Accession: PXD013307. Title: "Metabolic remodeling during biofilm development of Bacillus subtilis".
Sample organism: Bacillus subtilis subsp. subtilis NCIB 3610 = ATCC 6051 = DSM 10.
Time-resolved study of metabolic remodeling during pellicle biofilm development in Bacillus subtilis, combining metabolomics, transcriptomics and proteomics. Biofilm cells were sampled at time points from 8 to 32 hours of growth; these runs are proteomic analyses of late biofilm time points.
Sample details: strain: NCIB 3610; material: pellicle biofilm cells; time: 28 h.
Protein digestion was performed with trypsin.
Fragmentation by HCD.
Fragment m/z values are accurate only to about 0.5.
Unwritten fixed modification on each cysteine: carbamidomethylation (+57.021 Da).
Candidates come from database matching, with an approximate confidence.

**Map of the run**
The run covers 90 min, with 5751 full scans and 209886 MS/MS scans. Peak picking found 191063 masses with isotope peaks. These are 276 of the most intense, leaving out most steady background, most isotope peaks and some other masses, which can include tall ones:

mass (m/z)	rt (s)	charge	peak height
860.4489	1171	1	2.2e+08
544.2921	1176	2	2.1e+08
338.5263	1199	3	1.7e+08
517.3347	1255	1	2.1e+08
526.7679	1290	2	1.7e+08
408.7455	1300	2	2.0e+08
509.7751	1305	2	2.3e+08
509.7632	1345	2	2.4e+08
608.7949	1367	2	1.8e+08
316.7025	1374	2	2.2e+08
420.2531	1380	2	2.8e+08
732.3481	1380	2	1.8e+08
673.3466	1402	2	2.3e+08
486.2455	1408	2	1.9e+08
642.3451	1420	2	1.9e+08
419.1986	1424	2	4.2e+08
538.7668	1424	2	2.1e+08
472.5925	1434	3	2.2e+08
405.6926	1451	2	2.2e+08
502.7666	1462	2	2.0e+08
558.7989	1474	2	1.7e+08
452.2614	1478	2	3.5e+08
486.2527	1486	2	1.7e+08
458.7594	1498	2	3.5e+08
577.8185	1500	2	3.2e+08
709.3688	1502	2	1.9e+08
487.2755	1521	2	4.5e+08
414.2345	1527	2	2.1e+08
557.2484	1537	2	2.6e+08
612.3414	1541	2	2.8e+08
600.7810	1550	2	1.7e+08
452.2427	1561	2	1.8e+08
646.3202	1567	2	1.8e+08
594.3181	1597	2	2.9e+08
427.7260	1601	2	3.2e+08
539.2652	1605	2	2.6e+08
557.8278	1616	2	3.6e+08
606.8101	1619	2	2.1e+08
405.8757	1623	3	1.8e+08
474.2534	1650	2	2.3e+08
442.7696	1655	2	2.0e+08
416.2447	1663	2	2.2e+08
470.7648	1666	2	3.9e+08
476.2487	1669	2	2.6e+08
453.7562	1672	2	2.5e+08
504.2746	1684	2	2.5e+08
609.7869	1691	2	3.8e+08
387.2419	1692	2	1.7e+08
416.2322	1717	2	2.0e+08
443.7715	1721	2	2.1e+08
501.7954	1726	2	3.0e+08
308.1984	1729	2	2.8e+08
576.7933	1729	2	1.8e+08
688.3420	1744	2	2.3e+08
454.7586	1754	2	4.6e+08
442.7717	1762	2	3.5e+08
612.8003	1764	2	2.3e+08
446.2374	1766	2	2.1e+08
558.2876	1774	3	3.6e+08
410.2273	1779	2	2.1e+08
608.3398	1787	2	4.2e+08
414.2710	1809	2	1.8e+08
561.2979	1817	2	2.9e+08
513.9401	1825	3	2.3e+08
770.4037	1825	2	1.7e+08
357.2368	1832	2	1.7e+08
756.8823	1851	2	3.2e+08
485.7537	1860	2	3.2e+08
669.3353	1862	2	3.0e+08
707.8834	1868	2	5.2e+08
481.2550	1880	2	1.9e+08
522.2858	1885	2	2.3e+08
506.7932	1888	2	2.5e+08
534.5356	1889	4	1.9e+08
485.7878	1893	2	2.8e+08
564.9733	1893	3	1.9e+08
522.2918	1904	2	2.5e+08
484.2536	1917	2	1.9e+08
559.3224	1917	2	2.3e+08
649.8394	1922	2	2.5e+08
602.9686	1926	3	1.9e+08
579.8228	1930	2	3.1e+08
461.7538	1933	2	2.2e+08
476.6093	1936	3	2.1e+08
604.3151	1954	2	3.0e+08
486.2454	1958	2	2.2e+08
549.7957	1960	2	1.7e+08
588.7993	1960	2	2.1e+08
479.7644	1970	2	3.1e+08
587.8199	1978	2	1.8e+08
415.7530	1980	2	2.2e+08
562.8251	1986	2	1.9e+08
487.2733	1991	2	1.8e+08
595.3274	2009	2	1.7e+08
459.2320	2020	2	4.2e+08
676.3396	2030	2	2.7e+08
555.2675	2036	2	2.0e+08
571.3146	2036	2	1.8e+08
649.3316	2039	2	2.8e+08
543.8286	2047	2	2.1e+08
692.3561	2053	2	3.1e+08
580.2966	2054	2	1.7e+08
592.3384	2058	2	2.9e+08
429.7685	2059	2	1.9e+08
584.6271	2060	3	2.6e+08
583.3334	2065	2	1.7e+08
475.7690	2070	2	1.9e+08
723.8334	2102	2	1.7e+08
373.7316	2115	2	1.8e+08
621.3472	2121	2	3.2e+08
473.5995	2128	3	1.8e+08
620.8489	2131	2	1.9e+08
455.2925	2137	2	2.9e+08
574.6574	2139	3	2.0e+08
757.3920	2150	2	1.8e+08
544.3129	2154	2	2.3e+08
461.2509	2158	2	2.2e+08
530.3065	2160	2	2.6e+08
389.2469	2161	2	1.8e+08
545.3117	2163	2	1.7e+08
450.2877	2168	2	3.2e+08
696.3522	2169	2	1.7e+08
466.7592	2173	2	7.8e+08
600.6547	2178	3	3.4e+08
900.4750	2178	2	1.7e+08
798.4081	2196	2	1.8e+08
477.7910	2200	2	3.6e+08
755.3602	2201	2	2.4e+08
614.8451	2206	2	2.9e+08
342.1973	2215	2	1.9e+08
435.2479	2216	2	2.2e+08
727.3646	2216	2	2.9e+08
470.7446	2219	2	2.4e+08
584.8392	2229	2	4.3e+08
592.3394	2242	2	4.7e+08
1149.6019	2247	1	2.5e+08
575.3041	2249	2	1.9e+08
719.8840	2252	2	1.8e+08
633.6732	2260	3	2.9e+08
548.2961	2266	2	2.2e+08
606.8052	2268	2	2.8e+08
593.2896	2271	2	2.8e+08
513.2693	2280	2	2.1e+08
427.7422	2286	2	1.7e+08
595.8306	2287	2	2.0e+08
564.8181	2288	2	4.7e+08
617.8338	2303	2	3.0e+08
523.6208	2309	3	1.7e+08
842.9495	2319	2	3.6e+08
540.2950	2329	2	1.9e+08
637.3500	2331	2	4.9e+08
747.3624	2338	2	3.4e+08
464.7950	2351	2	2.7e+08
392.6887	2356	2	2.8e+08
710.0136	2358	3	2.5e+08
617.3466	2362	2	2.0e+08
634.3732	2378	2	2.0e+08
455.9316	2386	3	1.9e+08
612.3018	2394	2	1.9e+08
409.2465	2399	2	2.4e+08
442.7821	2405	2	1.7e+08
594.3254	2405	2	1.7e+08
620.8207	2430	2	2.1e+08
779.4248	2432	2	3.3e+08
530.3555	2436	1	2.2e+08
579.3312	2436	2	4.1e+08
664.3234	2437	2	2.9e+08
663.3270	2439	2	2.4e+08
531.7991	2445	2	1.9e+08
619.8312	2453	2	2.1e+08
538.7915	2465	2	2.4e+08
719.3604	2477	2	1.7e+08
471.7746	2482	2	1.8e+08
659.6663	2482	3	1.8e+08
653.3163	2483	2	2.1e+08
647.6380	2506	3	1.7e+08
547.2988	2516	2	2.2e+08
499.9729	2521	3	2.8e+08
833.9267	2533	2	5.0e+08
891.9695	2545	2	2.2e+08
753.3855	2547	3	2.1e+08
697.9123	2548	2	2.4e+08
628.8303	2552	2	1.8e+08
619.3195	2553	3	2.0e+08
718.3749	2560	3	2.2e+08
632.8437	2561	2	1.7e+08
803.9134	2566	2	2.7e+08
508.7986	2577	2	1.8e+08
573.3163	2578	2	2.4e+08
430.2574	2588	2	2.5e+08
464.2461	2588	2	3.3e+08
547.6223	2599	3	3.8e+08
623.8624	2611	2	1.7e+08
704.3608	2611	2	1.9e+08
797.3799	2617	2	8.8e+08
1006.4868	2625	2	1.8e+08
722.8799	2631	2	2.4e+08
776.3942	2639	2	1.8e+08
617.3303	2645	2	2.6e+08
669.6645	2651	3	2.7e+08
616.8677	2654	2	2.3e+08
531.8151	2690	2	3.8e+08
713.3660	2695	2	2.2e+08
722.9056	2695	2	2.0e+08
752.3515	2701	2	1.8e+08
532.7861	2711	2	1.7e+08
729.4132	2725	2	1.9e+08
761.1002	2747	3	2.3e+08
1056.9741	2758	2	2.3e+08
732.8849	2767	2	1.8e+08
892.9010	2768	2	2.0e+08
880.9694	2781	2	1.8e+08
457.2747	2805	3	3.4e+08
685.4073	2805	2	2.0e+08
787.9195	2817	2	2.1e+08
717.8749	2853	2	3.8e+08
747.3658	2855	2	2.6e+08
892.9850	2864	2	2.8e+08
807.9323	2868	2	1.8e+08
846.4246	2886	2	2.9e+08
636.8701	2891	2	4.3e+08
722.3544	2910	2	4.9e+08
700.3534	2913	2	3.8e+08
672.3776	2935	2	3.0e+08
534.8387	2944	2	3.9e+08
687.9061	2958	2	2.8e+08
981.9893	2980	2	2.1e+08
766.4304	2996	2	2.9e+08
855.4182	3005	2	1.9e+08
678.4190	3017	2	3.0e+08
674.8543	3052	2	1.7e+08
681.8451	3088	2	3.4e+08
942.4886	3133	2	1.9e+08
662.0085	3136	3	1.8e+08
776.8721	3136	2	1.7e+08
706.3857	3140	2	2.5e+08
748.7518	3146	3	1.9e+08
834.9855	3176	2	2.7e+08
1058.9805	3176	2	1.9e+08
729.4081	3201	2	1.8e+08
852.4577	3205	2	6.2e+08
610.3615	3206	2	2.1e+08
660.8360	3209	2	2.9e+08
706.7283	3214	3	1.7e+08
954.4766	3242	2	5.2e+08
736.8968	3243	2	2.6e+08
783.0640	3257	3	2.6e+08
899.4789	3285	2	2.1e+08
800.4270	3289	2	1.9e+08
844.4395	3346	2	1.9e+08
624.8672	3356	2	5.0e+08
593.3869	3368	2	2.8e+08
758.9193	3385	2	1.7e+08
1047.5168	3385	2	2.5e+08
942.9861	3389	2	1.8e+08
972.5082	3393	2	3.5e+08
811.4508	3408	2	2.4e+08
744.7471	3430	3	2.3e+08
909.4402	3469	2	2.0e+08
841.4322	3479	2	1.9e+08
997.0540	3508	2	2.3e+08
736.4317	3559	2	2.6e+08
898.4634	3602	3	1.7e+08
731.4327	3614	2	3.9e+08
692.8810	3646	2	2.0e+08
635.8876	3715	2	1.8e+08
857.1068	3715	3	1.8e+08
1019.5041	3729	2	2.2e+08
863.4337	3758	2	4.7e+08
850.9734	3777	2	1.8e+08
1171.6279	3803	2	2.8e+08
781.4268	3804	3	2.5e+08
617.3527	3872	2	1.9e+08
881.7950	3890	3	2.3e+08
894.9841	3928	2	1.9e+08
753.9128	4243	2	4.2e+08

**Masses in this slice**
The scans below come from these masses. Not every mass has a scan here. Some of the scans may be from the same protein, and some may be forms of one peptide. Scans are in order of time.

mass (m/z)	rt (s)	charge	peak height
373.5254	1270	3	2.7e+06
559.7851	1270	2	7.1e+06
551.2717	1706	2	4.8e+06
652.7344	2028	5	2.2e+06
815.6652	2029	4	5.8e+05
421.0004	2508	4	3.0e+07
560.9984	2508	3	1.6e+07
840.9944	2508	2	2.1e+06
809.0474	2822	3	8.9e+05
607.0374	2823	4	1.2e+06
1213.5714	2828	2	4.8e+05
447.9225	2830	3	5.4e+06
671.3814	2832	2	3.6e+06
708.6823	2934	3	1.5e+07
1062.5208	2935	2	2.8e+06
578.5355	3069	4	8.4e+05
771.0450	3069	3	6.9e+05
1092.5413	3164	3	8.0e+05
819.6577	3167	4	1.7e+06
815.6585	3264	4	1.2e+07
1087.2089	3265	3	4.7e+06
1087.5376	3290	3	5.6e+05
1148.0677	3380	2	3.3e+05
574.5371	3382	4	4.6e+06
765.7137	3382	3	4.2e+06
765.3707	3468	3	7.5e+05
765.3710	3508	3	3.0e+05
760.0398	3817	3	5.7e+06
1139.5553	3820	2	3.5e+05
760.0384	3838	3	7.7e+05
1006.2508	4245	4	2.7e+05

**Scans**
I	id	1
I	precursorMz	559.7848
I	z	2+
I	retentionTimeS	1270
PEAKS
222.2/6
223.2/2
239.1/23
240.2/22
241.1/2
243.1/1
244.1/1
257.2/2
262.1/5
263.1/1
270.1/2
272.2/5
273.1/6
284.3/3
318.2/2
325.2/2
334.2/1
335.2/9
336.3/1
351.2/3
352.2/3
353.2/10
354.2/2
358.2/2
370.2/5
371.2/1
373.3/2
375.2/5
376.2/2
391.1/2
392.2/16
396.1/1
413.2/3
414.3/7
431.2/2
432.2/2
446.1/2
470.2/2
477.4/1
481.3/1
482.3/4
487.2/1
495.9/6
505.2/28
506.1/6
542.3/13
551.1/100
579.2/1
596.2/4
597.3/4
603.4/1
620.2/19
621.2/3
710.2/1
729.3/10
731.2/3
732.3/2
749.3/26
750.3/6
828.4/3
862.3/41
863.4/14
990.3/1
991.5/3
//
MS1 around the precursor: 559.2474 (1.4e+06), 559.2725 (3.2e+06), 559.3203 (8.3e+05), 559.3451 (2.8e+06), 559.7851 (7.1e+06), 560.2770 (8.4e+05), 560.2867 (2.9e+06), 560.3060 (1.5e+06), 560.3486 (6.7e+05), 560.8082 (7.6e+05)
Assignment: QKLEDLGCR
Confidence: firm, 99%
Lower-ranked matches: n/a
From: Amidohydrolase AmhX (amhX, P54983)
Peak labels: b2-H2O = 239.1, y2-NH3 = 318.2, y2 = 335.2, b3-H2O = 352.2, b3-NH3 = 353.2, b3-NH3 M+1 = 354.2, b3 = 370.2, b3 M+1 = 371.2, y3 = 392.2, b4-NH3 = 482.3, y8(2+) = 495.9, y4 = 505.2, y4 M+1 = 506.1, precursor-H2O(2+) = 551.1, b5-H2O = 596.2, b5-NH3 = 597.3, y5 = 620.2, y5 M+1 = 621.2, y6-H2O = 731.2, y6 = 749.3, y6 M+1 = 750.3, y7 = 862.3, y7 M+1 = 863.4

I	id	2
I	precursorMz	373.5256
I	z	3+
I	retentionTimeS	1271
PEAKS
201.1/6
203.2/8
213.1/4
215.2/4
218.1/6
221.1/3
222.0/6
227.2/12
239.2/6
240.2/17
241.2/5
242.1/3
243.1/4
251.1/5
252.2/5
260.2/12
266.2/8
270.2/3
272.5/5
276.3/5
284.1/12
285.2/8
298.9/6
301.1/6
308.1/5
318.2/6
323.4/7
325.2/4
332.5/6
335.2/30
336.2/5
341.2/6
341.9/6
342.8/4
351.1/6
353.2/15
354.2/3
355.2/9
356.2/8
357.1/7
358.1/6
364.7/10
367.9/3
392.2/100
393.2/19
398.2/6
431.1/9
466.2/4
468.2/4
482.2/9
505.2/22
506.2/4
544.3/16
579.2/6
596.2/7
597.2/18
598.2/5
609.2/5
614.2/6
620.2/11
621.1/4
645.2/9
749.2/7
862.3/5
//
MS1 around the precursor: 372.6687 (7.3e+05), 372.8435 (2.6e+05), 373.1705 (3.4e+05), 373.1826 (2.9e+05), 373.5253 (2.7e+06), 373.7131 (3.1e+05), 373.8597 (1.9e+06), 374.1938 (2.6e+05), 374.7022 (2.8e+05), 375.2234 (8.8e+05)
The same neutral mass as scan 1, at another charge and at about the same time. Shared peaks include scan 1's y2, y3, y4, y5, y6 and y7.
Assignment: QKLEDLGCR
Confidence: firm, 99%
Lower-ranked matches: n/a
From: Amidohydrolase AmhX (amhX, P54983)
Peak labels: b2-NH3 = 240.2, y2 = 335.2, b3-NH3 = 353.2, b3-NH3 M+1 = 354.2, b6-H2O(2+) = 355.2, b6(2+) = 364.7, y3 = 392.2, y3 M+1 = 393.2, y4 = 505.2, y4 M+1 = 506.2, b5 = 614.2, y5 = 620.2, y5 M+1 = 621.1, y6 = 749.2, y7 = 862.3

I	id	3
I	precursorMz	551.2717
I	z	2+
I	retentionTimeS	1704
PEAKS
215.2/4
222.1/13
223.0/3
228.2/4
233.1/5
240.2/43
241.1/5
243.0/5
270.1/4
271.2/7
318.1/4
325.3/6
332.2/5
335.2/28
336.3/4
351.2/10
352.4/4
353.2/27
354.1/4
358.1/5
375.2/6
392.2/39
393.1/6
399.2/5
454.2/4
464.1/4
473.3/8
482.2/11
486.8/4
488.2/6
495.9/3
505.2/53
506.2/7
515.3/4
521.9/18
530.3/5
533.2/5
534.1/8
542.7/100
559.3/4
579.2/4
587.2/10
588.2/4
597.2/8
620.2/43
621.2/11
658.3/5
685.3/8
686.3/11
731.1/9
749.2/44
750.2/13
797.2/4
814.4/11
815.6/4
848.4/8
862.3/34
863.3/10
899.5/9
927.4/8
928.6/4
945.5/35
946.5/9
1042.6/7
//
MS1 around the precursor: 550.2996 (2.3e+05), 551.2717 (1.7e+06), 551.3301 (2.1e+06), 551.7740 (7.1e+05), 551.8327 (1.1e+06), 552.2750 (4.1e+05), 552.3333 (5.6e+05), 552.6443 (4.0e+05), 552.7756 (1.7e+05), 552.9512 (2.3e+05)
Compared with scan 2, the neutral mass is about 17.03 Da lighter. The peaks in common include scan 2's y3, y4, y5, y6 and y7. Moved by the same mass: that scan's b5 to 597.2.
Assignment: (pyro)-QKLEDLGCR
Confidence: firm, 99%
Lower-ranked matches: n/a
From: Amidohydrolase AmhX (amhX, P54983)
Peak labels: b2-H2O = 222.1, b2 = 240.2, y2-NH3 = 318.1, a3 = 325.3, y2 or b3-H2O = 335.2, b3 = 353.2, b3 M+1 = 354.1, y3 = 392.2, y3 M+1 = 393.1, a4 = 454.2, b4 = 482.2, y4-NH3 = 488.2, y4 = 505.2, y4 M+1 = 506.2, b5-H2O = 579.2, b5 = 597.2, y5 = 620.2, y5 M+1 = 621.2, y6-H2O = 731.1, y6 = 749.2, y6 M+1 = 750.2, y7 = 862.3, y7 M+1 = 863.3, b8 = 927.4, b8 M+1 = 928.6

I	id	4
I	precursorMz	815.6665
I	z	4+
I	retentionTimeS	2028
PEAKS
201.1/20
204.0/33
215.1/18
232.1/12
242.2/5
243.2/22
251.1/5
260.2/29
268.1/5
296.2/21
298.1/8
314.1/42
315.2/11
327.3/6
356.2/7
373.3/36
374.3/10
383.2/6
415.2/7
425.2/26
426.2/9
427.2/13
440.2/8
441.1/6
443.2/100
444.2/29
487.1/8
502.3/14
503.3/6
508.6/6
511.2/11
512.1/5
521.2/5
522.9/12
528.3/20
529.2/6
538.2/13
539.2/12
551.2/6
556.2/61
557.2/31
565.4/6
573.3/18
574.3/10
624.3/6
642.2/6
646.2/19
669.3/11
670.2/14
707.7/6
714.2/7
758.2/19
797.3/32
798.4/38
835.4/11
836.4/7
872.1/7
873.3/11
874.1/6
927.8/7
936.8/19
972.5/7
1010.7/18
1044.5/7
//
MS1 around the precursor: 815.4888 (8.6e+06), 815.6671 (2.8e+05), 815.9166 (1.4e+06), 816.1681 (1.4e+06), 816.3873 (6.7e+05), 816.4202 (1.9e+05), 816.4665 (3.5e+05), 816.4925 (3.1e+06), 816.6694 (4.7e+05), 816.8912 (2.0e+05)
Assignment: CAPSILHGSSQHIEGTIIGEEAHGARPHLGK
Confidence: firm, 99%
Lower-ranked matches: n/a
From: Amidohydrolase AmhX (amhX, P54983)
Peak labels: y2 or a2 = 204.0, b2 = 232.1, y9(2+) = 487.1, b5-H2O = 511.2, y5 = 551.2, b6-H2O = 624.3, b6 = 642.2, y8 = 835.4, y17(2+) = 872.1, y18(2+) = 936.8, y9 = 972.5, b10 or y29(3+) = 1010.7, b20(2+) = 1044.5

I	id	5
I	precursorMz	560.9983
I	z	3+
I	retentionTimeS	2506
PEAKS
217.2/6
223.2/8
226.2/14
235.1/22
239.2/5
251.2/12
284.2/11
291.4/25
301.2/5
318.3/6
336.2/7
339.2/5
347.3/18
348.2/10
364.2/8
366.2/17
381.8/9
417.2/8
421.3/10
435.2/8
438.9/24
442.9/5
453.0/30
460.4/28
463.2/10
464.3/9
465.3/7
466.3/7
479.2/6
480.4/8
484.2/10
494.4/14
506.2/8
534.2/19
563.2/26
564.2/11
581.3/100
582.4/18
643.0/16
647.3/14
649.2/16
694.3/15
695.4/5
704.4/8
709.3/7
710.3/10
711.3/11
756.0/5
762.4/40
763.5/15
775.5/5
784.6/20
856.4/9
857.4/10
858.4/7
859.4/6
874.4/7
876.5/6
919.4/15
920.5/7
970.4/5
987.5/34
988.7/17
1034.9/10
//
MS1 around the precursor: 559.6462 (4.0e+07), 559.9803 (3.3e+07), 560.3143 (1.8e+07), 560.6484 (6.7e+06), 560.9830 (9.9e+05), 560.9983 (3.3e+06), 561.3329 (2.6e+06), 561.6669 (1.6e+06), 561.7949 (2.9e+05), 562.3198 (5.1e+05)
Assignment: LGLIHIDPQIPHTVK
Confidence: firm, 99%
Lower-ranked matches: n/a
From: Amidohydrolase AmhX (amhX, P54983)
Peak labels: b3 = 284.2, y3 = 347.3, b7(2+) = 381.8, b8-H2O(2+) = 421.3, y8(2+) = 460.4, y4 = 484.2, b9(2+) = 494.4, b5 = 534.2, y5-H2O = 563.2, y5 = 581.3, y5 M+1 = 582.4, y11(2+) = 643.0, b6 = 647.3, y6 = 694.3, y6 M+1 = 695.4, y13(2+) = 756.0, b7 = 762.4, b7 M+1 = 763.5, y14-H2O(2+) = 775.5, y14(2+) = 784.6, b8 = 859.4, y8 = 919.4, y8 M+1 = 920.5, b9 = 987.5, b9 M+1 = 988.7

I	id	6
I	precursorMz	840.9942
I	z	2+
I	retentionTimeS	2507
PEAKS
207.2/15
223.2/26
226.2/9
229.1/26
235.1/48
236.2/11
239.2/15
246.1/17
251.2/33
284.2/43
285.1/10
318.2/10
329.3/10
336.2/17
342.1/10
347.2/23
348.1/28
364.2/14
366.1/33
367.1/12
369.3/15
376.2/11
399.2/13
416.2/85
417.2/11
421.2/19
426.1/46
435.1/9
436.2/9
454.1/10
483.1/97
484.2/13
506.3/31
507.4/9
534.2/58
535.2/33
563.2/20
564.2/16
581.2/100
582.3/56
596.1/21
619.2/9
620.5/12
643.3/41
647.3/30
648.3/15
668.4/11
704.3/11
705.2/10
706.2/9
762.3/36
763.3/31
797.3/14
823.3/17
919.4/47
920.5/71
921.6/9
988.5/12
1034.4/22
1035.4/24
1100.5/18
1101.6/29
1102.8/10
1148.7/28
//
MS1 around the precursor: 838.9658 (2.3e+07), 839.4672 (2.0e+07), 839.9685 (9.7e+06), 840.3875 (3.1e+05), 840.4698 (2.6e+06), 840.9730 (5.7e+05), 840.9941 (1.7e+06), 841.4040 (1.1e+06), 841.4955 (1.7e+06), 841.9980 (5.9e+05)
Same neutral mass as scan 5, at another charge and at about the same time. Recurring here: that scan's b5, b6, b7, y3, y4, y5, y8 and y11(2+).
Assignment: LGLIHIDPQIPHTVK
Confidence: firm, 99%
Lower-ranked matches: n/a
From: Amidohydrolase AmhX (amhX, P54983)
Peak labels: y2 = 246.1, b3 = 284.2, y3 = 347.2, y4 = 484.2, b5 = 534.2, y5 = 581.2, y11(2+) = 643.3, b6 = 647.3, b6 M+1 = 648.3, b7 = 762.3, y8 = 919.4, y9 = 1034.4, b10 = 1100.5

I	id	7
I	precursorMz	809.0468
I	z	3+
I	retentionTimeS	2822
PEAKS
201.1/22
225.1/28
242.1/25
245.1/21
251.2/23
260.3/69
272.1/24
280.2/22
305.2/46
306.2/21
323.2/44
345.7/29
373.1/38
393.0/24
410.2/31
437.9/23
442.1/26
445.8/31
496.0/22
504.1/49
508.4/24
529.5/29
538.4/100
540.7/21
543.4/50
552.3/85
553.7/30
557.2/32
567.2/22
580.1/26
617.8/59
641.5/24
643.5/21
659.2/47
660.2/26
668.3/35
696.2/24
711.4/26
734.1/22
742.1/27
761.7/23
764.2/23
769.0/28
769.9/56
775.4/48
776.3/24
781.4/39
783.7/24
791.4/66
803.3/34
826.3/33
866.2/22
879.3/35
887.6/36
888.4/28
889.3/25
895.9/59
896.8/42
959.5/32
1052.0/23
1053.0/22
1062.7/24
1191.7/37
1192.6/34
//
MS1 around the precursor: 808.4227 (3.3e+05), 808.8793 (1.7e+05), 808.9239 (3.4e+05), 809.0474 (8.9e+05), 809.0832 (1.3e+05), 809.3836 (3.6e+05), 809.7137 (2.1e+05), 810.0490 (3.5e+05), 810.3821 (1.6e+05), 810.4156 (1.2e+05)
Assignment: ANHSCGHDSHMTMALGTLMLLK
Confidence: firm, 99%
Lower-ranked matches: n/a
From: Amidohydrolase AmhX (amhX, P54983)
Peak labels: y2-H2O = 242.1, y2 = 260.3, b3 = 323.2, y3 = 373.1, b4 = 410.2, y4 = 504.1, b10(2+) = 552.3, b11(2+) = 617.8, b18(3+) = 641.5, b12(2+) = 668.3, b13(2+) = 734.1, b7 = 764.2, y7 = 775.4, y7 M+1 = 776.3, precursor-H2O(3+) = 803.3, b15(2+) = 826.3, b8 = 879.3, y9 = 959.5, y19(2+) = 1052.0, y11 = 1191.7, y11 M+1 = 1192.6

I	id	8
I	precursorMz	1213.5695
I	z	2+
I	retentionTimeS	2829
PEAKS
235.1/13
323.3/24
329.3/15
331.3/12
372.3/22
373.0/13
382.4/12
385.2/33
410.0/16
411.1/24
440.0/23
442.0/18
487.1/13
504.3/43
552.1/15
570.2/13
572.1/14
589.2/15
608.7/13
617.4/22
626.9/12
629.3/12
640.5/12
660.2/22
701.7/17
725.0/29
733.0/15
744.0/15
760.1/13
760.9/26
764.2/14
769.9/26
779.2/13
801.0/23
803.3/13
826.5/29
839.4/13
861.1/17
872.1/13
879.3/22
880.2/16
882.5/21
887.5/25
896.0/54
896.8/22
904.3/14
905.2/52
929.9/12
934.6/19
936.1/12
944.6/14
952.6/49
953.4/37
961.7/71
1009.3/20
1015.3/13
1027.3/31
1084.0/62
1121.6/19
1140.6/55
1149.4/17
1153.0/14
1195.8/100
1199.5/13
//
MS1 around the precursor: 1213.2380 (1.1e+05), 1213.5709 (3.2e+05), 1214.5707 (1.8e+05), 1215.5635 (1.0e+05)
Assignment: ANHSCGHDSHMTMALGTLMLLK selected as M+1
Confidence: speculative, 35%
Lower-ranked matches: n/a
From: Amidohydrolase AmhX (amhX, P54983), if the peptide is right
Peak labels: b3 = 323.3, b4 = 410.0, y4 = 504.3, b5-H2O = 552.1, b5 = 570.2, y5 = 617.4, b7 = 764.2, b8 = 879.3, b17(2+) = 905.2, b18(2+) = 961.7

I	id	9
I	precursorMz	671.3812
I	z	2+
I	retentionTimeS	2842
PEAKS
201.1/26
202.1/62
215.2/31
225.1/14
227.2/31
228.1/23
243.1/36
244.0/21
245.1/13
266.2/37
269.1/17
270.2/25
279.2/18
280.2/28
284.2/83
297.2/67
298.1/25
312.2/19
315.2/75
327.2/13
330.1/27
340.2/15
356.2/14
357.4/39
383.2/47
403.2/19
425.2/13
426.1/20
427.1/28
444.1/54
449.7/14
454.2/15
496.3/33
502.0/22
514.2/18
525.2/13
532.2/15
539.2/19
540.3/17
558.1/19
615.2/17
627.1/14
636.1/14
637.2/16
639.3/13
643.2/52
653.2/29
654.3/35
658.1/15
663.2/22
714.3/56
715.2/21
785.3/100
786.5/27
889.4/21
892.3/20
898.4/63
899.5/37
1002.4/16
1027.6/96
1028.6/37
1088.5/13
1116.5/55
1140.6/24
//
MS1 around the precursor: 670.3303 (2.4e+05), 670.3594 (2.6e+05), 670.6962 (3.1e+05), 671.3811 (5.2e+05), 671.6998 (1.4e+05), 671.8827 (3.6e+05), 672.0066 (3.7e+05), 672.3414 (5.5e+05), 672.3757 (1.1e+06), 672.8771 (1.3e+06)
Assignment: NSIEIAAFLVHK
Confidence: firm, 99%
Lower-ranked matches: n/a
From: Amidohydrolase AmhX (amhX, P54983)
Peak labels: b2 = 202.1, y2-H2O = 266.2, y2 = 284.2, b3-H2O = 297.2, b3 = 315.2, y3 = 383.2, b4-H2O = 426.1, b4-NH3 = 427.1, b4 = 444.1, y8(2+) = 449.7, y4 = 496.3, y9(2+) = 514.2, b5-H2O = 539.2, y5 = 643.2, y6 = 714.3, y6 M+1 = 715.2, y7 = 785.3, y7 M+1 = 786.5, y8 = 898.4, y8 M+1 = 899.5, y9 = 1027.6, y9 M+1 = 1028.6, y10 = 1140.6

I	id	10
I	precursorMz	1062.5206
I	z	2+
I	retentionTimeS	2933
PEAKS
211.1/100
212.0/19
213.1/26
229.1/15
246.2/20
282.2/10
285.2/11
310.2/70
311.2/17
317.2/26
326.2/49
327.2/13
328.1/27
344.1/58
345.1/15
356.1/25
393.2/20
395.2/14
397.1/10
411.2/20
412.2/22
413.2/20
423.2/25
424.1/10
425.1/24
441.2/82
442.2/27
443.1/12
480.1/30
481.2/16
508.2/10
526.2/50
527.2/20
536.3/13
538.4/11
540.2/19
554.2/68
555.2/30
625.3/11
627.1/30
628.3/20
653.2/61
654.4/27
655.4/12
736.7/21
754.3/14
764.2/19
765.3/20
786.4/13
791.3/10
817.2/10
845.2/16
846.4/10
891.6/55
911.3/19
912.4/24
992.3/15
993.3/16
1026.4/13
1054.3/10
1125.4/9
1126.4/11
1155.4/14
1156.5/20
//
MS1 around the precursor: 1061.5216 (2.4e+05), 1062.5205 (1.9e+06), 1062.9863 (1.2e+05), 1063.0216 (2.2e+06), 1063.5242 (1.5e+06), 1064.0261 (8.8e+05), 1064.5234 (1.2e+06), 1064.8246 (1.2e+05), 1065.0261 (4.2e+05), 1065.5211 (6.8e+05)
Assignment: LDDPLVTTGGEDFHFYAVK
Confidence: firm, 99%
Lower-ranked matches: n/a
From: Amidohydrolase AmhX (amhX, P54983)
Peak labels: b2-H2O = 211.1, b2 or y2-NH3 = 229.1, y2 = 246.2, y3 = 317.2, b3-H2O = 326.2, b3 = 344.1, b4-H2O = 423.2, b4 = 441.2, b4 M+1 = 442.2, y4 = 480.1, a5 = 526.2, b5-H2O = 536.3, b5 = 554.2, b5 M+1 = 555.2, a6 = 625.3, b6 = 653.2, b6 M+1 = 654.4, b7 = 754.3, y7 = 911.3, b9 = 912.4, y8 = 1026.4, y9 = 1155.4

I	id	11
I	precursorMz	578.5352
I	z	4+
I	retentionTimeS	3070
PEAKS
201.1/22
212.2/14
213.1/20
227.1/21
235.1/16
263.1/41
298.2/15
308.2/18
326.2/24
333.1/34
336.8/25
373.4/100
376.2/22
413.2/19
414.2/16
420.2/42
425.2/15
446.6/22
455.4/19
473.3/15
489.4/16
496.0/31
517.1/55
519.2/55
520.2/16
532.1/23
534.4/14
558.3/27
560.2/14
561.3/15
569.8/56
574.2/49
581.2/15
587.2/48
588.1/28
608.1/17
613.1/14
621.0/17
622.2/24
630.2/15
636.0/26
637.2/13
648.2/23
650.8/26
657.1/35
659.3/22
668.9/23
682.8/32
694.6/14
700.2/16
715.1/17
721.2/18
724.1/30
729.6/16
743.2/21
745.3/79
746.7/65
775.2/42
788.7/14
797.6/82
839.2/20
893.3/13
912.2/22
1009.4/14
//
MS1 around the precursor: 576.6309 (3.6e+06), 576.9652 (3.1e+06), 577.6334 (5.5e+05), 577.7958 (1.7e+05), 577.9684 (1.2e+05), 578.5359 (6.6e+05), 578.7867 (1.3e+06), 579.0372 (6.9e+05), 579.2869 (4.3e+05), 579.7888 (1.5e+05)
Assignment: QTIM(ox)DIFEHLHANPEVSWK
Confidence: firm, 99%
Lower-ranked matches: n/a
From: Amidohydrolase AmhX (amhX, P54983)
Peak labels: y2 = 333.1, y6(2+) = 373.4, y3 = 420.2, y4 = 519.2, y4 M+1 = 520.2, y9(2+) = 534.4, y14(3+) = 569.8, precursor-H2O(4+) = 574.2, b5-H2O = 587.2, y5-H2O = 630.2, y5 = 648.2, y16(3+) = 657.1, y11(2+) = 659.3, b6-H2O = 700.2, y6 = 745.3, y13(2+) = 797.6

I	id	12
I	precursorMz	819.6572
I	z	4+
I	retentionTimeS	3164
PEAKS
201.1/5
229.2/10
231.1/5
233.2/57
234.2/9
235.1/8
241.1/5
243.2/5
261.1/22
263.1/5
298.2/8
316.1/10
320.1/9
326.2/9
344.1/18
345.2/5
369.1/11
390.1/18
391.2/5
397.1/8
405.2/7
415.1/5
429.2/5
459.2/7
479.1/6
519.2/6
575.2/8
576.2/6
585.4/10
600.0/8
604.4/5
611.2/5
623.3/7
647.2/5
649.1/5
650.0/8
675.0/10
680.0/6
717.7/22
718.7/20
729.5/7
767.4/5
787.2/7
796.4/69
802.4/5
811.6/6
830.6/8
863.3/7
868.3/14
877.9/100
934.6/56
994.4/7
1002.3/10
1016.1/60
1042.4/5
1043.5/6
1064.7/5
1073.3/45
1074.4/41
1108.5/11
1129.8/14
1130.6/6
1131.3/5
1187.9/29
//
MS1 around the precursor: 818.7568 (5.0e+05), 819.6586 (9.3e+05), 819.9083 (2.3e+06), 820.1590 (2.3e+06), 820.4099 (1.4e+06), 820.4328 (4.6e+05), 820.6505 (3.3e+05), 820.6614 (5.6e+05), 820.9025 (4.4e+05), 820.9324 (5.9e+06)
Assignment: M(ox)IEEGVLDDIDYLYGVHVRPIQETQNGR
Confidence: firm, 99%
Lower-ranked matches: n/a
From: Amidohydrolase AmhX (amhX, P54983)
Peak labels: a2 = 233.2, b2-H2O = 243.2, b2 = 261.1, b3 = 390.1, b3 M+1 = 391.2, b4 = 519.2, y5 = 575.2, y15(3+) = 585.4, y13(2+) = 767.4, y14(2+) = 796.4, y15(2+) = 877.9, y9 = 1042.4, y18(2+) = 1073.3, b19-H2O(2+) = 1108.5, y19(2+) = 1129.8

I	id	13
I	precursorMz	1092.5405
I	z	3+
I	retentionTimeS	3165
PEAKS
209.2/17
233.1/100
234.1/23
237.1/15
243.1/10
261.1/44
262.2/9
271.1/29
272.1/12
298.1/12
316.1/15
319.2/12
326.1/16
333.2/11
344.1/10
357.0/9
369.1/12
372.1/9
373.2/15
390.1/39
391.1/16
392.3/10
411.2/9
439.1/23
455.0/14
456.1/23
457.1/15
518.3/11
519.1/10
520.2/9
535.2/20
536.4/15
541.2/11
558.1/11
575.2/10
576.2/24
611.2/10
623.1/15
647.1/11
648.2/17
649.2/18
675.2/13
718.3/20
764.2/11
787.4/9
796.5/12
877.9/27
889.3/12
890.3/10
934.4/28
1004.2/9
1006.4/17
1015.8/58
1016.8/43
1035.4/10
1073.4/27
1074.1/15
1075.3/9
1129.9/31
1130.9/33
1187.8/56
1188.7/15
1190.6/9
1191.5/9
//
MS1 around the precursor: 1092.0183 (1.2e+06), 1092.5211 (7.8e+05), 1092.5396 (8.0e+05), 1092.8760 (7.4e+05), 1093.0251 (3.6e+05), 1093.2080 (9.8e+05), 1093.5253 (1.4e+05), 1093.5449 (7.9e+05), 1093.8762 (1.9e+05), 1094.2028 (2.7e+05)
Same neutral mass as scan 12, in a different charge state and at about the same time. Recurring here: scan 12's b2, b3, y5, y15(2+), y18(2+) and y19(2+).
Assignment: M(ox)IEEGVLDDIDYLYGVHVRPIQETQNGR
Confidence: firm, 99%
Lower-ranked matches: n/a
From: Amidohydrolase AmhX (amhX, P54983)
Peak labels: a2 = 233.1, b2-H2O = 243.1, b2 = 261.1, b3-H2O = 372.1, b3 = 390.1, b5-H2O or y5-NH3 = 558.1, y5 = 575.2, b5 = 576.2, b6 = 675.2, y15(2+) = 877.9, y17(2+) or b26(3+) = 1015.8, y18(2+) = 1073.4, y19(2+) = 1129.9

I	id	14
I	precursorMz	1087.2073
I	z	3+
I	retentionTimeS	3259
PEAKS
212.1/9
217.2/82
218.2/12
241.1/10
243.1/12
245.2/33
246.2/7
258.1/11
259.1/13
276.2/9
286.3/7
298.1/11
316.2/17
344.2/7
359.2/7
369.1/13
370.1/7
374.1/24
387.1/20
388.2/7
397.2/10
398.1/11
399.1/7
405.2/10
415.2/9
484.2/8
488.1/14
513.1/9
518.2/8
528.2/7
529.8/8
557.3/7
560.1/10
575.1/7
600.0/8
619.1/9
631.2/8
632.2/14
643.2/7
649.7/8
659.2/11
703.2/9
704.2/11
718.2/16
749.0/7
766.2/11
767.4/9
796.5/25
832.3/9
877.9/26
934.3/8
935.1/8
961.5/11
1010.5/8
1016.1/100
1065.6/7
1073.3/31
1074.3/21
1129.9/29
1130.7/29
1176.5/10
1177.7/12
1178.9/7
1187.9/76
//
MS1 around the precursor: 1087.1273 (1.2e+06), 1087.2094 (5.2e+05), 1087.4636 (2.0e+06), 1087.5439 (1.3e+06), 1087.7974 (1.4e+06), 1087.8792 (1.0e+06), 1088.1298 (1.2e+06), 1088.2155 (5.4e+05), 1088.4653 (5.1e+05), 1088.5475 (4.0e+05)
Relative to scan 13, the neutral mass is about 16.00 Da lighter. Recurring here: that scan's y5, y15(2+), y18(2+) and y19(2+). Shifted by that mass: scan 13's b2 to 245.2, b3 to 374.1, b5 to 560.1, b6 to 659.2.
Assignment: MIEEGVLDDIDYLYGVHVRPIQETQNGR
Confidence: firm, 99%
Lower-ranked matches: n/a
From: Amidohydrolase AmhX (amhX, P54983)
Peak labels: a2 = 217.2, b2 = 245.2, b3 = 374.1, y5-H2O = 557.3, b5 = 560.1, y5 = 575.1, y10(2+) = 600.0, a6 = 631.2, b6 = 659.2, y6 = 704.2, y7 = 832.3, y15(2+) = 877.9, y16(2+) = 934.3, y18(2+) = 1073.3, y19(2+) = 1129.9

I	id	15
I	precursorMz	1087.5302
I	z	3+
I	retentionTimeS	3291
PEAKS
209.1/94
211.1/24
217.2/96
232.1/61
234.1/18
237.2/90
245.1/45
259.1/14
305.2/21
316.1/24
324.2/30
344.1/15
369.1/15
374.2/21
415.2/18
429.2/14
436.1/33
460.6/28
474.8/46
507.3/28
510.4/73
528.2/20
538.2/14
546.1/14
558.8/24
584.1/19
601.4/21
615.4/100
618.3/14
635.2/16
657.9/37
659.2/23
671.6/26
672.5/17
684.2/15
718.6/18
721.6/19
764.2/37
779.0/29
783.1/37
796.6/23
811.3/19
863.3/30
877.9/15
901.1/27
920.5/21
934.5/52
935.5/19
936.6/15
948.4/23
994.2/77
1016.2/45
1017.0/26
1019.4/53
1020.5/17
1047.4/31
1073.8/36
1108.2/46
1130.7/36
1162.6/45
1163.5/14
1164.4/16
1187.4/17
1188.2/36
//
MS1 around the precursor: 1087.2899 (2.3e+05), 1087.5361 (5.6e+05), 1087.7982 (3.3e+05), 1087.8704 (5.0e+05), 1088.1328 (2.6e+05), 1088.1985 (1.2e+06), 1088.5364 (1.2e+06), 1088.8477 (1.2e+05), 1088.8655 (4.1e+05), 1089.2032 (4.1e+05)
Against scan 14, this peptide measures about 0.97 Da heavier. The peaks in common include scan 14's b2, b3, b6, y15(2+) and y16(2+).
Assignment: MIEEGVLDDIDYLYGVHVRPIQETQN(deam)GR
Confidence: good, 85%
Lower-ranked matches: n/a
From: Amidohydrolase AmhX (amhX, P54983)
Peak labels: a2 = 217.2, y2 = 232.1, b2 = 245.1, b3 = 374.2, b6 = 659.2, y12(2+) = 718.6, y14(2+) = 796.6, y15(2+) = 877.9, y24(3+) = 920.5, y16(2+) = 934.5, y17(2+) = 1016.2, y18(2+) = 1073.8, y20(2+) = 1187.4

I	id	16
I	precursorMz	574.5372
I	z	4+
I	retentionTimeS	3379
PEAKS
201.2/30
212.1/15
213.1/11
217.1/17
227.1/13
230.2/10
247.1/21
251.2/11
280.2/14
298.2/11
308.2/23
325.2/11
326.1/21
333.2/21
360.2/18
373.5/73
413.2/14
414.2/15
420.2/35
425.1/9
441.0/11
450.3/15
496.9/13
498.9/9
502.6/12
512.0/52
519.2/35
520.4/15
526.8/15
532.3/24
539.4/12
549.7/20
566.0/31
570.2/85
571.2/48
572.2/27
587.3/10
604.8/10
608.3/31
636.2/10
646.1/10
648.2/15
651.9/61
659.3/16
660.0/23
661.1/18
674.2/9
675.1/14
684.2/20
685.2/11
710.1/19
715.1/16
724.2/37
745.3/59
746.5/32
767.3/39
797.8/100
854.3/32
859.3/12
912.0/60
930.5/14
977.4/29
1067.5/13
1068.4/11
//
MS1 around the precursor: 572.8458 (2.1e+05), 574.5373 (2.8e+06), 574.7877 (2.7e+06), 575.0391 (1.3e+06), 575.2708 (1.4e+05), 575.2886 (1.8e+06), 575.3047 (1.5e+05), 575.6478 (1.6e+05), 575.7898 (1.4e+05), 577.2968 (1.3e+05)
Compared with scan 11, this peptide measures about 15.99 Da lighter. Shared peaks include that scan's y2, y3, y4, y5, y6, y6(2+), y11(2+) and y13(2+). Moved by the same mass, divided by the ion's charge: that scan's y16(3+) to 651.9.
Assignment: QTIMDIFEHLHANPEVSWK
Confidence: firm, 99%
Lower-ranked matches: n/a
From: Amidohydrolase AmhX (amhX, P54983)
Peak labels: b2-H2O = 212.1, b2 = 230.2, b3-NH3 = 326.1, y2 = 333.2, y6(2+) = 373.5, y3 = 420.2, y4 = 519.2, precursor-H2O(4+) = 570.2, y15(3+) = 608.3, y5 = 648.2, y16(3+) = 651.9, y11(2+) = 659.3, y12(2+) = 724.2, y6 = 745.3, y13(2+) = 797.8, y14(2+) = 854.3, y7 = 859.3, y8 = 930.5, y16(2+) = 977.4, y9 = 1067.5, y9 M+1 = 1068.4

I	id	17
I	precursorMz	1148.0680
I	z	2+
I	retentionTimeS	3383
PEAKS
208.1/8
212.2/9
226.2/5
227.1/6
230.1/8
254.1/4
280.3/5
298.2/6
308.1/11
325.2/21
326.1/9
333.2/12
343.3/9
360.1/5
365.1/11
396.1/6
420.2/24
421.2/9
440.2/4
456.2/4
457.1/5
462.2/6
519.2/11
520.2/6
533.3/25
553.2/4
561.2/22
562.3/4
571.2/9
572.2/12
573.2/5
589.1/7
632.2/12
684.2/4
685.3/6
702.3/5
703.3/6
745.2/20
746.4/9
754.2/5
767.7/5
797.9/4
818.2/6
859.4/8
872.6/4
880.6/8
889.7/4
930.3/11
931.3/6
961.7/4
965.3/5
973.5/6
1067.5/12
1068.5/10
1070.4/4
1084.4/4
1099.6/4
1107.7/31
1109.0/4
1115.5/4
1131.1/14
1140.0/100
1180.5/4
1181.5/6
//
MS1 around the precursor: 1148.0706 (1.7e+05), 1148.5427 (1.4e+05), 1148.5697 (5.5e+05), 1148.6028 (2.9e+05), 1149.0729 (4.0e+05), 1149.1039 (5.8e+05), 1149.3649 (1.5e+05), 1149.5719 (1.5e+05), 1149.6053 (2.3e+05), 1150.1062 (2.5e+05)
Same neutral mass as scan 16, in a different charge state and at about the same time. Shared peaks include scan 16's b2, y2, y3, y4, y6, y7, y8 and y9.
Assignment: QTIMDIFEHLHANPEVSWK
Confidence: firm, 99%
Lower-ranked matches: n/a
From: Amidohydrolase AmhX (amhX, P54983)
Peak labels: b2-H2O = 212.2, b2 = 230.1, b3-H2O = 325.2, y2 = 333.2, b3 = 343.3, y3 = 420.2, y3 M+1 = 421.2, b4-H2O = 456.2, b4-NH3 = 457.1, y4 = 519.2, a5 = 561.2, b5-H2O = 571.2, b5-NH3 = 572.2, b5-NH3 M+1 = 573.2, b5 = 589.1, b6-H2O = 684.2, b6-NH3 = 685.3, b6 = 702.3, y6 = 745.2, y6 M+1 = 746.4, y7 = 859.4, y8 = 930.3, y8 M+1 = 931.3, y9 = 1067.5, y9 M+1 = 1068.5, b9 = 1115.5, precursor-NH3(2+) = 1140.0, y10 = 1180.5

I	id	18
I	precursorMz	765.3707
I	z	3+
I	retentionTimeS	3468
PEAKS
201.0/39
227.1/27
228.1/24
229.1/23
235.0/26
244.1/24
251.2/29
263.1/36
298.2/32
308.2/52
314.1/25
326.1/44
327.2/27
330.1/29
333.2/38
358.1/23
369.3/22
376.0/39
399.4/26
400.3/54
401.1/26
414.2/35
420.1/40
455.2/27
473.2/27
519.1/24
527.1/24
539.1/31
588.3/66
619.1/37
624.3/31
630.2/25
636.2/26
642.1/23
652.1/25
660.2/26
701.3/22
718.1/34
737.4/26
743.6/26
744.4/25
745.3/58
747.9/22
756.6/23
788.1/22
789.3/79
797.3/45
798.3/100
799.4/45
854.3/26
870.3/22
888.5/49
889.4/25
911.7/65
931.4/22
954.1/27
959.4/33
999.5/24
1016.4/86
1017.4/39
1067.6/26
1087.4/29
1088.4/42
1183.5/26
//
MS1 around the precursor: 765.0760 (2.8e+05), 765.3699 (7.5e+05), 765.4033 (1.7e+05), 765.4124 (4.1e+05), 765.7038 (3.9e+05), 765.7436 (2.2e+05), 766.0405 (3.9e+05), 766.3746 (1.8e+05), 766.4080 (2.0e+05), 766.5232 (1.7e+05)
Compared with scan 11, this peptide measures about 17.02 Da lighter. The peaks in common include that scan's y2, y3, y4, y6 and y13(2+).
Assignment: (pyro)-QTIM(ox)DIFEHLHANPEVSWK
Confidence: firm, 99%
Lower-ranked matches: n/a
From: Amidohydrolase AmhX (amhX, P54983)
Peak labels: a3 = 298.2, b3 = 326.1, y2 = 333.2, y3 = 420.1, b4-H2O = 455.2, b4 = 473.2, y4 = 519.1, b5 = 588.3, b6 = 701.3, b12(2+) = 718.1, y6 = 745.3, y13(2+) = 797.3, y14(2+) = 854.3, b15(2+) = 888.5, y15(2+) = 911.7, b8-H2O = 959.4, y9 = 1067.6

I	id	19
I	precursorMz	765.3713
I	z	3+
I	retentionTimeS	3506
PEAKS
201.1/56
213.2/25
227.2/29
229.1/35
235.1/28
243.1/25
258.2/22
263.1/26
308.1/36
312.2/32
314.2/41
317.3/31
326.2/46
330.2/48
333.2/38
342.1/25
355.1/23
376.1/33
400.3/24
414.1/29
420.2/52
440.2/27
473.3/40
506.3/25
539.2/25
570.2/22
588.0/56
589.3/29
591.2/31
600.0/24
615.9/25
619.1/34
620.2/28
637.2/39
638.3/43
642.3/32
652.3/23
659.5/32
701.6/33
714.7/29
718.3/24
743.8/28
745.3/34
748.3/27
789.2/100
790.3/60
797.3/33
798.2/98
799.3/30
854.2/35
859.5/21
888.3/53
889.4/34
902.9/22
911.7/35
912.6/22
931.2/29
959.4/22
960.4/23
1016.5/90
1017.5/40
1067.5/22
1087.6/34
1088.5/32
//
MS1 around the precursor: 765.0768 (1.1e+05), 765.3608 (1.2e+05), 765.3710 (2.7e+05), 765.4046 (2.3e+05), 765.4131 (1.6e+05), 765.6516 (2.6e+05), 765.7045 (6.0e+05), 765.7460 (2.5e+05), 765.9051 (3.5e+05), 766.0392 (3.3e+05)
The same precursor as scan 18. The peaks in common include scan 18's b15(2+), y2, y3, y6, y9, y13(2+), y14(2+) and y15(2+).
Assignment: (pyro)-QTIM(ox)DIFEHLHANPEVSWK
Confidence: firm, 99%
Lower-ranked matches: n/a
From: Amidohydrolase AmhX (amhX, P54983)
Peak labels: b3-H2O = 308.1, b3 = 326.2, y2 = 333.2, y3 = 420.2, y11(3+) = 440.2, b4 = 473.3, b5-H2O = 570.2, y10(2+) = 591.2, y11(2+) = 659.5, b12(2+) = 718.3, y6 = 745.3, y13(2+) = 797.3, y14(2+) = 854.2, y7 = 859.5, b15(2+) = 888.3, y15(2+) = 911.7, b8-H2O = 959.4, b8-NH3 = 960.4, y9 = 1067.5

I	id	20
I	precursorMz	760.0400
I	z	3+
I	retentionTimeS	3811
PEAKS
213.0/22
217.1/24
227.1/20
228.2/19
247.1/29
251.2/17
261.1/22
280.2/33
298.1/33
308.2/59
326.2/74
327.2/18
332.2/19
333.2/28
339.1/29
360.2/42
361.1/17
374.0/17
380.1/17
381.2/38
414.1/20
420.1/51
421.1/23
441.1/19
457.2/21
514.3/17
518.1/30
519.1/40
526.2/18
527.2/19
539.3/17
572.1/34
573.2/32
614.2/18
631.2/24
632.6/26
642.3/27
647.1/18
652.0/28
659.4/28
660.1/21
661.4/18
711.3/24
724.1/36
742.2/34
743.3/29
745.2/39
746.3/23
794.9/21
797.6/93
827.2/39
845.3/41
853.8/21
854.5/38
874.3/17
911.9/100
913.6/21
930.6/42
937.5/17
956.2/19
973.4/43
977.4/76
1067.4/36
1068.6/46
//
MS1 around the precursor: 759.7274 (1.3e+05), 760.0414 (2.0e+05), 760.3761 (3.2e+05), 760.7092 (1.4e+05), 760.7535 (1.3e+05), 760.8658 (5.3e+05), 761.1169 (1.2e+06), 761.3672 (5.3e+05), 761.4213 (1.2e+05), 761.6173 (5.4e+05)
Relative to scan 18, the neutral mass is about 15.99 Da lighter. The peaks in common include that scan's b3, y2, y3, y4, y6, y9, y13(2+) and y15(2+). Moved by the same mass: that scan's b4 to 457.2, b5 to 572.1.
Assignment: (pyro)-QTIMDIFEHLHANPEVSWK
Confidence: firm, 99%
Lower-ranked matches: n/a
From: Amidohydrolase AmhX (amhX, P54983)
Peak labels: b2 = 213.0, a3 = 298.1, b3 = 326.2, y2 = 333.2, y3 = 420.1, b4 = 457.2, y4 = 519.1, b5 = 572.1, y5-NH3 = 631.2, y11(2+) = 659.4, y12(2+) = 724.1, y6 = 745.2, y6 M+1 = 746.3, y13(2+) = 797.6, y14(2+) = 853.8, y15(2+) = 911.9, b17(2+) = 973.4, y16(2+) = 977.4, y9 = 1067.4

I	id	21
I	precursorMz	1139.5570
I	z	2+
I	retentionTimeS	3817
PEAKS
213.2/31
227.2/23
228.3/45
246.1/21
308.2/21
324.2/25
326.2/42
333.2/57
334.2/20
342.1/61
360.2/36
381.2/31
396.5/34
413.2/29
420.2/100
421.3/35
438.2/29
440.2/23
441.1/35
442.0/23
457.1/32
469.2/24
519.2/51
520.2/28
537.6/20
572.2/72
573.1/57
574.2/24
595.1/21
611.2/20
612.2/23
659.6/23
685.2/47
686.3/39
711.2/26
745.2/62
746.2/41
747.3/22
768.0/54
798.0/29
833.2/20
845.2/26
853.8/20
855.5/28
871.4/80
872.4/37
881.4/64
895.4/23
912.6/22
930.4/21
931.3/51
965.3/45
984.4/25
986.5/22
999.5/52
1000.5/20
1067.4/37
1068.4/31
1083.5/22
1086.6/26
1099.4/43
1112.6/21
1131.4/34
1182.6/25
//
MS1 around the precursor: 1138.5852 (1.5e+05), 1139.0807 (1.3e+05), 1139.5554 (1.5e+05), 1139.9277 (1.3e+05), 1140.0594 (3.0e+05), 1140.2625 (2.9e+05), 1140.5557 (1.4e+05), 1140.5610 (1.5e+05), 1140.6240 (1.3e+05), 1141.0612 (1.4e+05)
The same neutral mass as scan 20, in a different charge state and at about the same time. The peaks in common include scan 20's b5, y2, y3, y4, y6, y9, y11(2+) and y14(2+).
Assignment: (pyro)-QTIMDIFEHLHANPEVSWK
Confidence: firm, 99%
Lower-ranked matches: n/a
From: Amidohydrolase AmhX (amhX, P54983)
Peak labels: b2 = 213.2, b3-H2O = 308.2, b3 = 326.2, y2 = 333.2, y3 = 420.2, y3 M+1 = 421.3, b4-NH3 = 440.2, b4 = 457.1, y4 = 519.2, b5 = 572.2, y11(2+) = 659.6, b6 = 685.2, y6 = 745.2, y14(2+) = 853.8, y8 = 930.4, y9 = 1067.4, y9 M+1 = 1068.4

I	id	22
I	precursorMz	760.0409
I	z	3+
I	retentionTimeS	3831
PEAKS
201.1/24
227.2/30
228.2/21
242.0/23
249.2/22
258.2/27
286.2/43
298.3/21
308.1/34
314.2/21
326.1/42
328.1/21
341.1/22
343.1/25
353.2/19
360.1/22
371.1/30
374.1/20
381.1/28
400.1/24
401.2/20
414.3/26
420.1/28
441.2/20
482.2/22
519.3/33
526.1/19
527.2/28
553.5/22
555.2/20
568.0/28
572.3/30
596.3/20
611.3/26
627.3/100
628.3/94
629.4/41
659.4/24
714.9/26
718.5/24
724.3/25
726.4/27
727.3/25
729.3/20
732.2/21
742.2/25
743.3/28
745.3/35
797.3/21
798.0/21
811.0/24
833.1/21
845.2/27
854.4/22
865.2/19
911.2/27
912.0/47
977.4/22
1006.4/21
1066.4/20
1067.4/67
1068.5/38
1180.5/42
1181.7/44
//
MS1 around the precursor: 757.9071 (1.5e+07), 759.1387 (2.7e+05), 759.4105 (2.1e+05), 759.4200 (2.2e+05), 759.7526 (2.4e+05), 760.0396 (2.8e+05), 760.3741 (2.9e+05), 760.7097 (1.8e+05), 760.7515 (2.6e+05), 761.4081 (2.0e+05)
The same neutral mass as scan 21, at another charge and at about the same time. Recurring here: scan 21's b3, b5, y3, y4, y6, y9 and y11(2+).
Assignment: (pyro)-QTIMDIFEHLHANPEVSWK
Confidence: firm, 99%
Lower-ranked matches: n/a
From: Amidohydrolase AmhX (amhX, P54983)
Peak labels: b3-H2O = 308.1, b3 = 326.1, y3 = 420.1, y4 = 519.3, b5 = 572.3, y11(2+) = 659.4, y12-H2O(2+) = 714.9, y12(2+) = 724.3, y6 = 745.3, y13(2+) = 797.3, y16(2+) = 977.4, b18(2+) = 1066.4, y9 = 1067.4, y9 M+1 = 1068.5, y10 = 1180.5

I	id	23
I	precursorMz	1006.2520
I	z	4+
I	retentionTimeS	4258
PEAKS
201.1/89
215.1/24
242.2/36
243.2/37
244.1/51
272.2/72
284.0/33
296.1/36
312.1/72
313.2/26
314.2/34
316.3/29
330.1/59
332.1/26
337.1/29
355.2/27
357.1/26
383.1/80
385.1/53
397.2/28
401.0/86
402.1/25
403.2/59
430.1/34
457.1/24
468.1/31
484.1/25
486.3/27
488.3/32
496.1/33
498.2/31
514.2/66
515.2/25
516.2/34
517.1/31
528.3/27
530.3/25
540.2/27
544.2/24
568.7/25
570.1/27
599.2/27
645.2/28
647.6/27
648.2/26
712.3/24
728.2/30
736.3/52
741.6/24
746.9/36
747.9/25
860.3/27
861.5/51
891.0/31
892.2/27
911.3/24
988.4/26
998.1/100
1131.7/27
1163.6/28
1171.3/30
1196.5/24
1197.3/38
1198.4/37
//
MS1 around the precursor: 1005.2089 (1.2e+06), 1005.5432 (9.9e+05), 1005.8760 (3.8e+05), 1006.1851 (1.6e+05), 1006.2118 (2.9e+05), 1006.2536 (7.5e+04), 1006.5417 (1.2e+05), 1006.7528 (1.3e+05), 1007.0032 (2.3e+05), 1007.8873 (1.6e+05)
Assignment: EAEAIMAEAITEIIGAERLDDPLVTTGGEDFHFYAVK
Confidence: good, 90%
Lower-ranked matches: n/a
From: Amidohydrolase AmhX (amhX, P54983)
Peak labels: b2 = 201.1, b3-H2O = 312.1, b3 = 330.1, b4-H2O or y6(2+) = 383.1, b4 = 401.0, b4 M+1 = 402.1, a5 = 486.3, b5 = 514.2, b5 M+1 = 515.2, b6 = 645.2, y13(2+) = 736.3, y16(2+) = 891.0, y7 = 911.3, y20-H2O(2+) = 1131.7

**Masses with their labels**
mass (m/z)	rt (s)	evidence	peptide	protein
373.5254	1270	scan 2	QKLEDLGCR	amhX
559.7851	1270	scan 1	QKLEDLGCR	amhX
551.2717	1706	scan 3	(pyro)-QKLEDLGCR	amhX
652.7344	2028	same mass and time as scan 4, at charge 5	CAPSILHGSSQHIEGTIIGEEAHGARPHLGK	amhX
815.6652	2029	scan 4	CAPSILHGSSQHIEGTIIGEEAHGARPHLGK	amhX
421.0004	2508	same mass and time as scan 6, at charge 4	LGLIHIDPQIPHTVK	amhX
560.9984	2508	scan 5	LGLIHIDPQIPHTVK	amhX
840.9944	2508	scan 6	LGLIHIDPQIPHTVK	amhX
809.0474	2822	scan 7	ANHSCGHDSHMTMALGTLMLLK	amhX
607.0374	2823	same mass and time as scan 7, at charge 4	ANHSCGHDSHMTMALGTLMLLK	amhX
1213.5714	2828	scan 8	ANHSCGHDSHMTMALGTLMLLK selected as M+1 (only a guess)	amhX, if the peptide is right
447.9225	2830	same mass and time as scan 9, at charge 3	NSIEIAAFLVHK	amhX
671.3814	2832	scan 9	NSIEIAAFLVHK	amhX
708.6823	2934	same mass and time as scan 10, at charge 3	LDDPLVTTGGEDFHFYAVK	amhX
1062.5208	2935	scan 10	LDDPLVTTGGEDFHFYAVK	amhX
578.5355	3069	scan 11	QTIM(ox)DIFEHLHANPEVSWK	amhX
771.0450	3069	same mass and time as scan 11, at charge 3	QTIM(ox)DIFEHLHANPEVSWK	amhX
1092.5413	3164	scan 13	M(ox)IEEGVLDDIDYLYGVHVRPIQETQNGR	amhX
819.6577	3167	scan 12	M(ox)IEEGVLDDIDYLYGVHVRPIQETQNGR	amhX
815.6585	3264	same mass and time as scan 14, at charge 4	MIEEGVLDDIDYLYGVHVRPIQETQNGR	amhX
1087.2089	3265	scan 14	MIEEGVLDDIDYLYGVHVRPIQETQNGR	amhX
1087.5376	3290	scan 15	MIEEGVLDDIDYLYGVHVRPIQETQN(deam)GR	amhX
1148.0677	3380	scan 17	QTIMDIFEHLHANPEVSWK	amhX
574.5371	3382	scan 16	QTIMDIFEHLHANPEVSWK	amhX
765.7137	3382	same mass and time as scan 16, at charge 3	QTIMDIFEHLHANPEVSWK	amhX
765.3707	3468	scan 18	(pyro)-QTIM(ox)DIFEHLHANPEVSWK	amhX
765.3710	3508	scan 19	(pyro)-QTIM(ox)DIFEHLHANPEVSWK	amhX
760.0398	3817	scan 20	(pyro)-QTIMDIFEHLHANPEVSWK	amhX
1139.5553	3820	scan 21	(pyro)-QTIMDIFEHLHANPEVSWK	amhX
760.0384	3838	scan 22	(pyro)-QTIMDIFEHLHANPEVSWK	amhX
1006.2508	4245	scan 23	EAEAIMAEAITEIIGAERLDDPLVTTGGEDFHFYAVK	amhX

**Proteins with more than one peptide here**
- Scans 1, 2, 3, 4, 5, 6, 7, 9, 10, 11, 12, 13, 14, 15, 16, 17, 18, 19, 20, 21, 22 and 23: 9 peptides of Amidohydrolase AmhX (amhX, P54983). These scans cover residues 10-28, 38-46, 86-107, 134-219 and 289-325 of its 383 residues. Scan 8 may belong here too.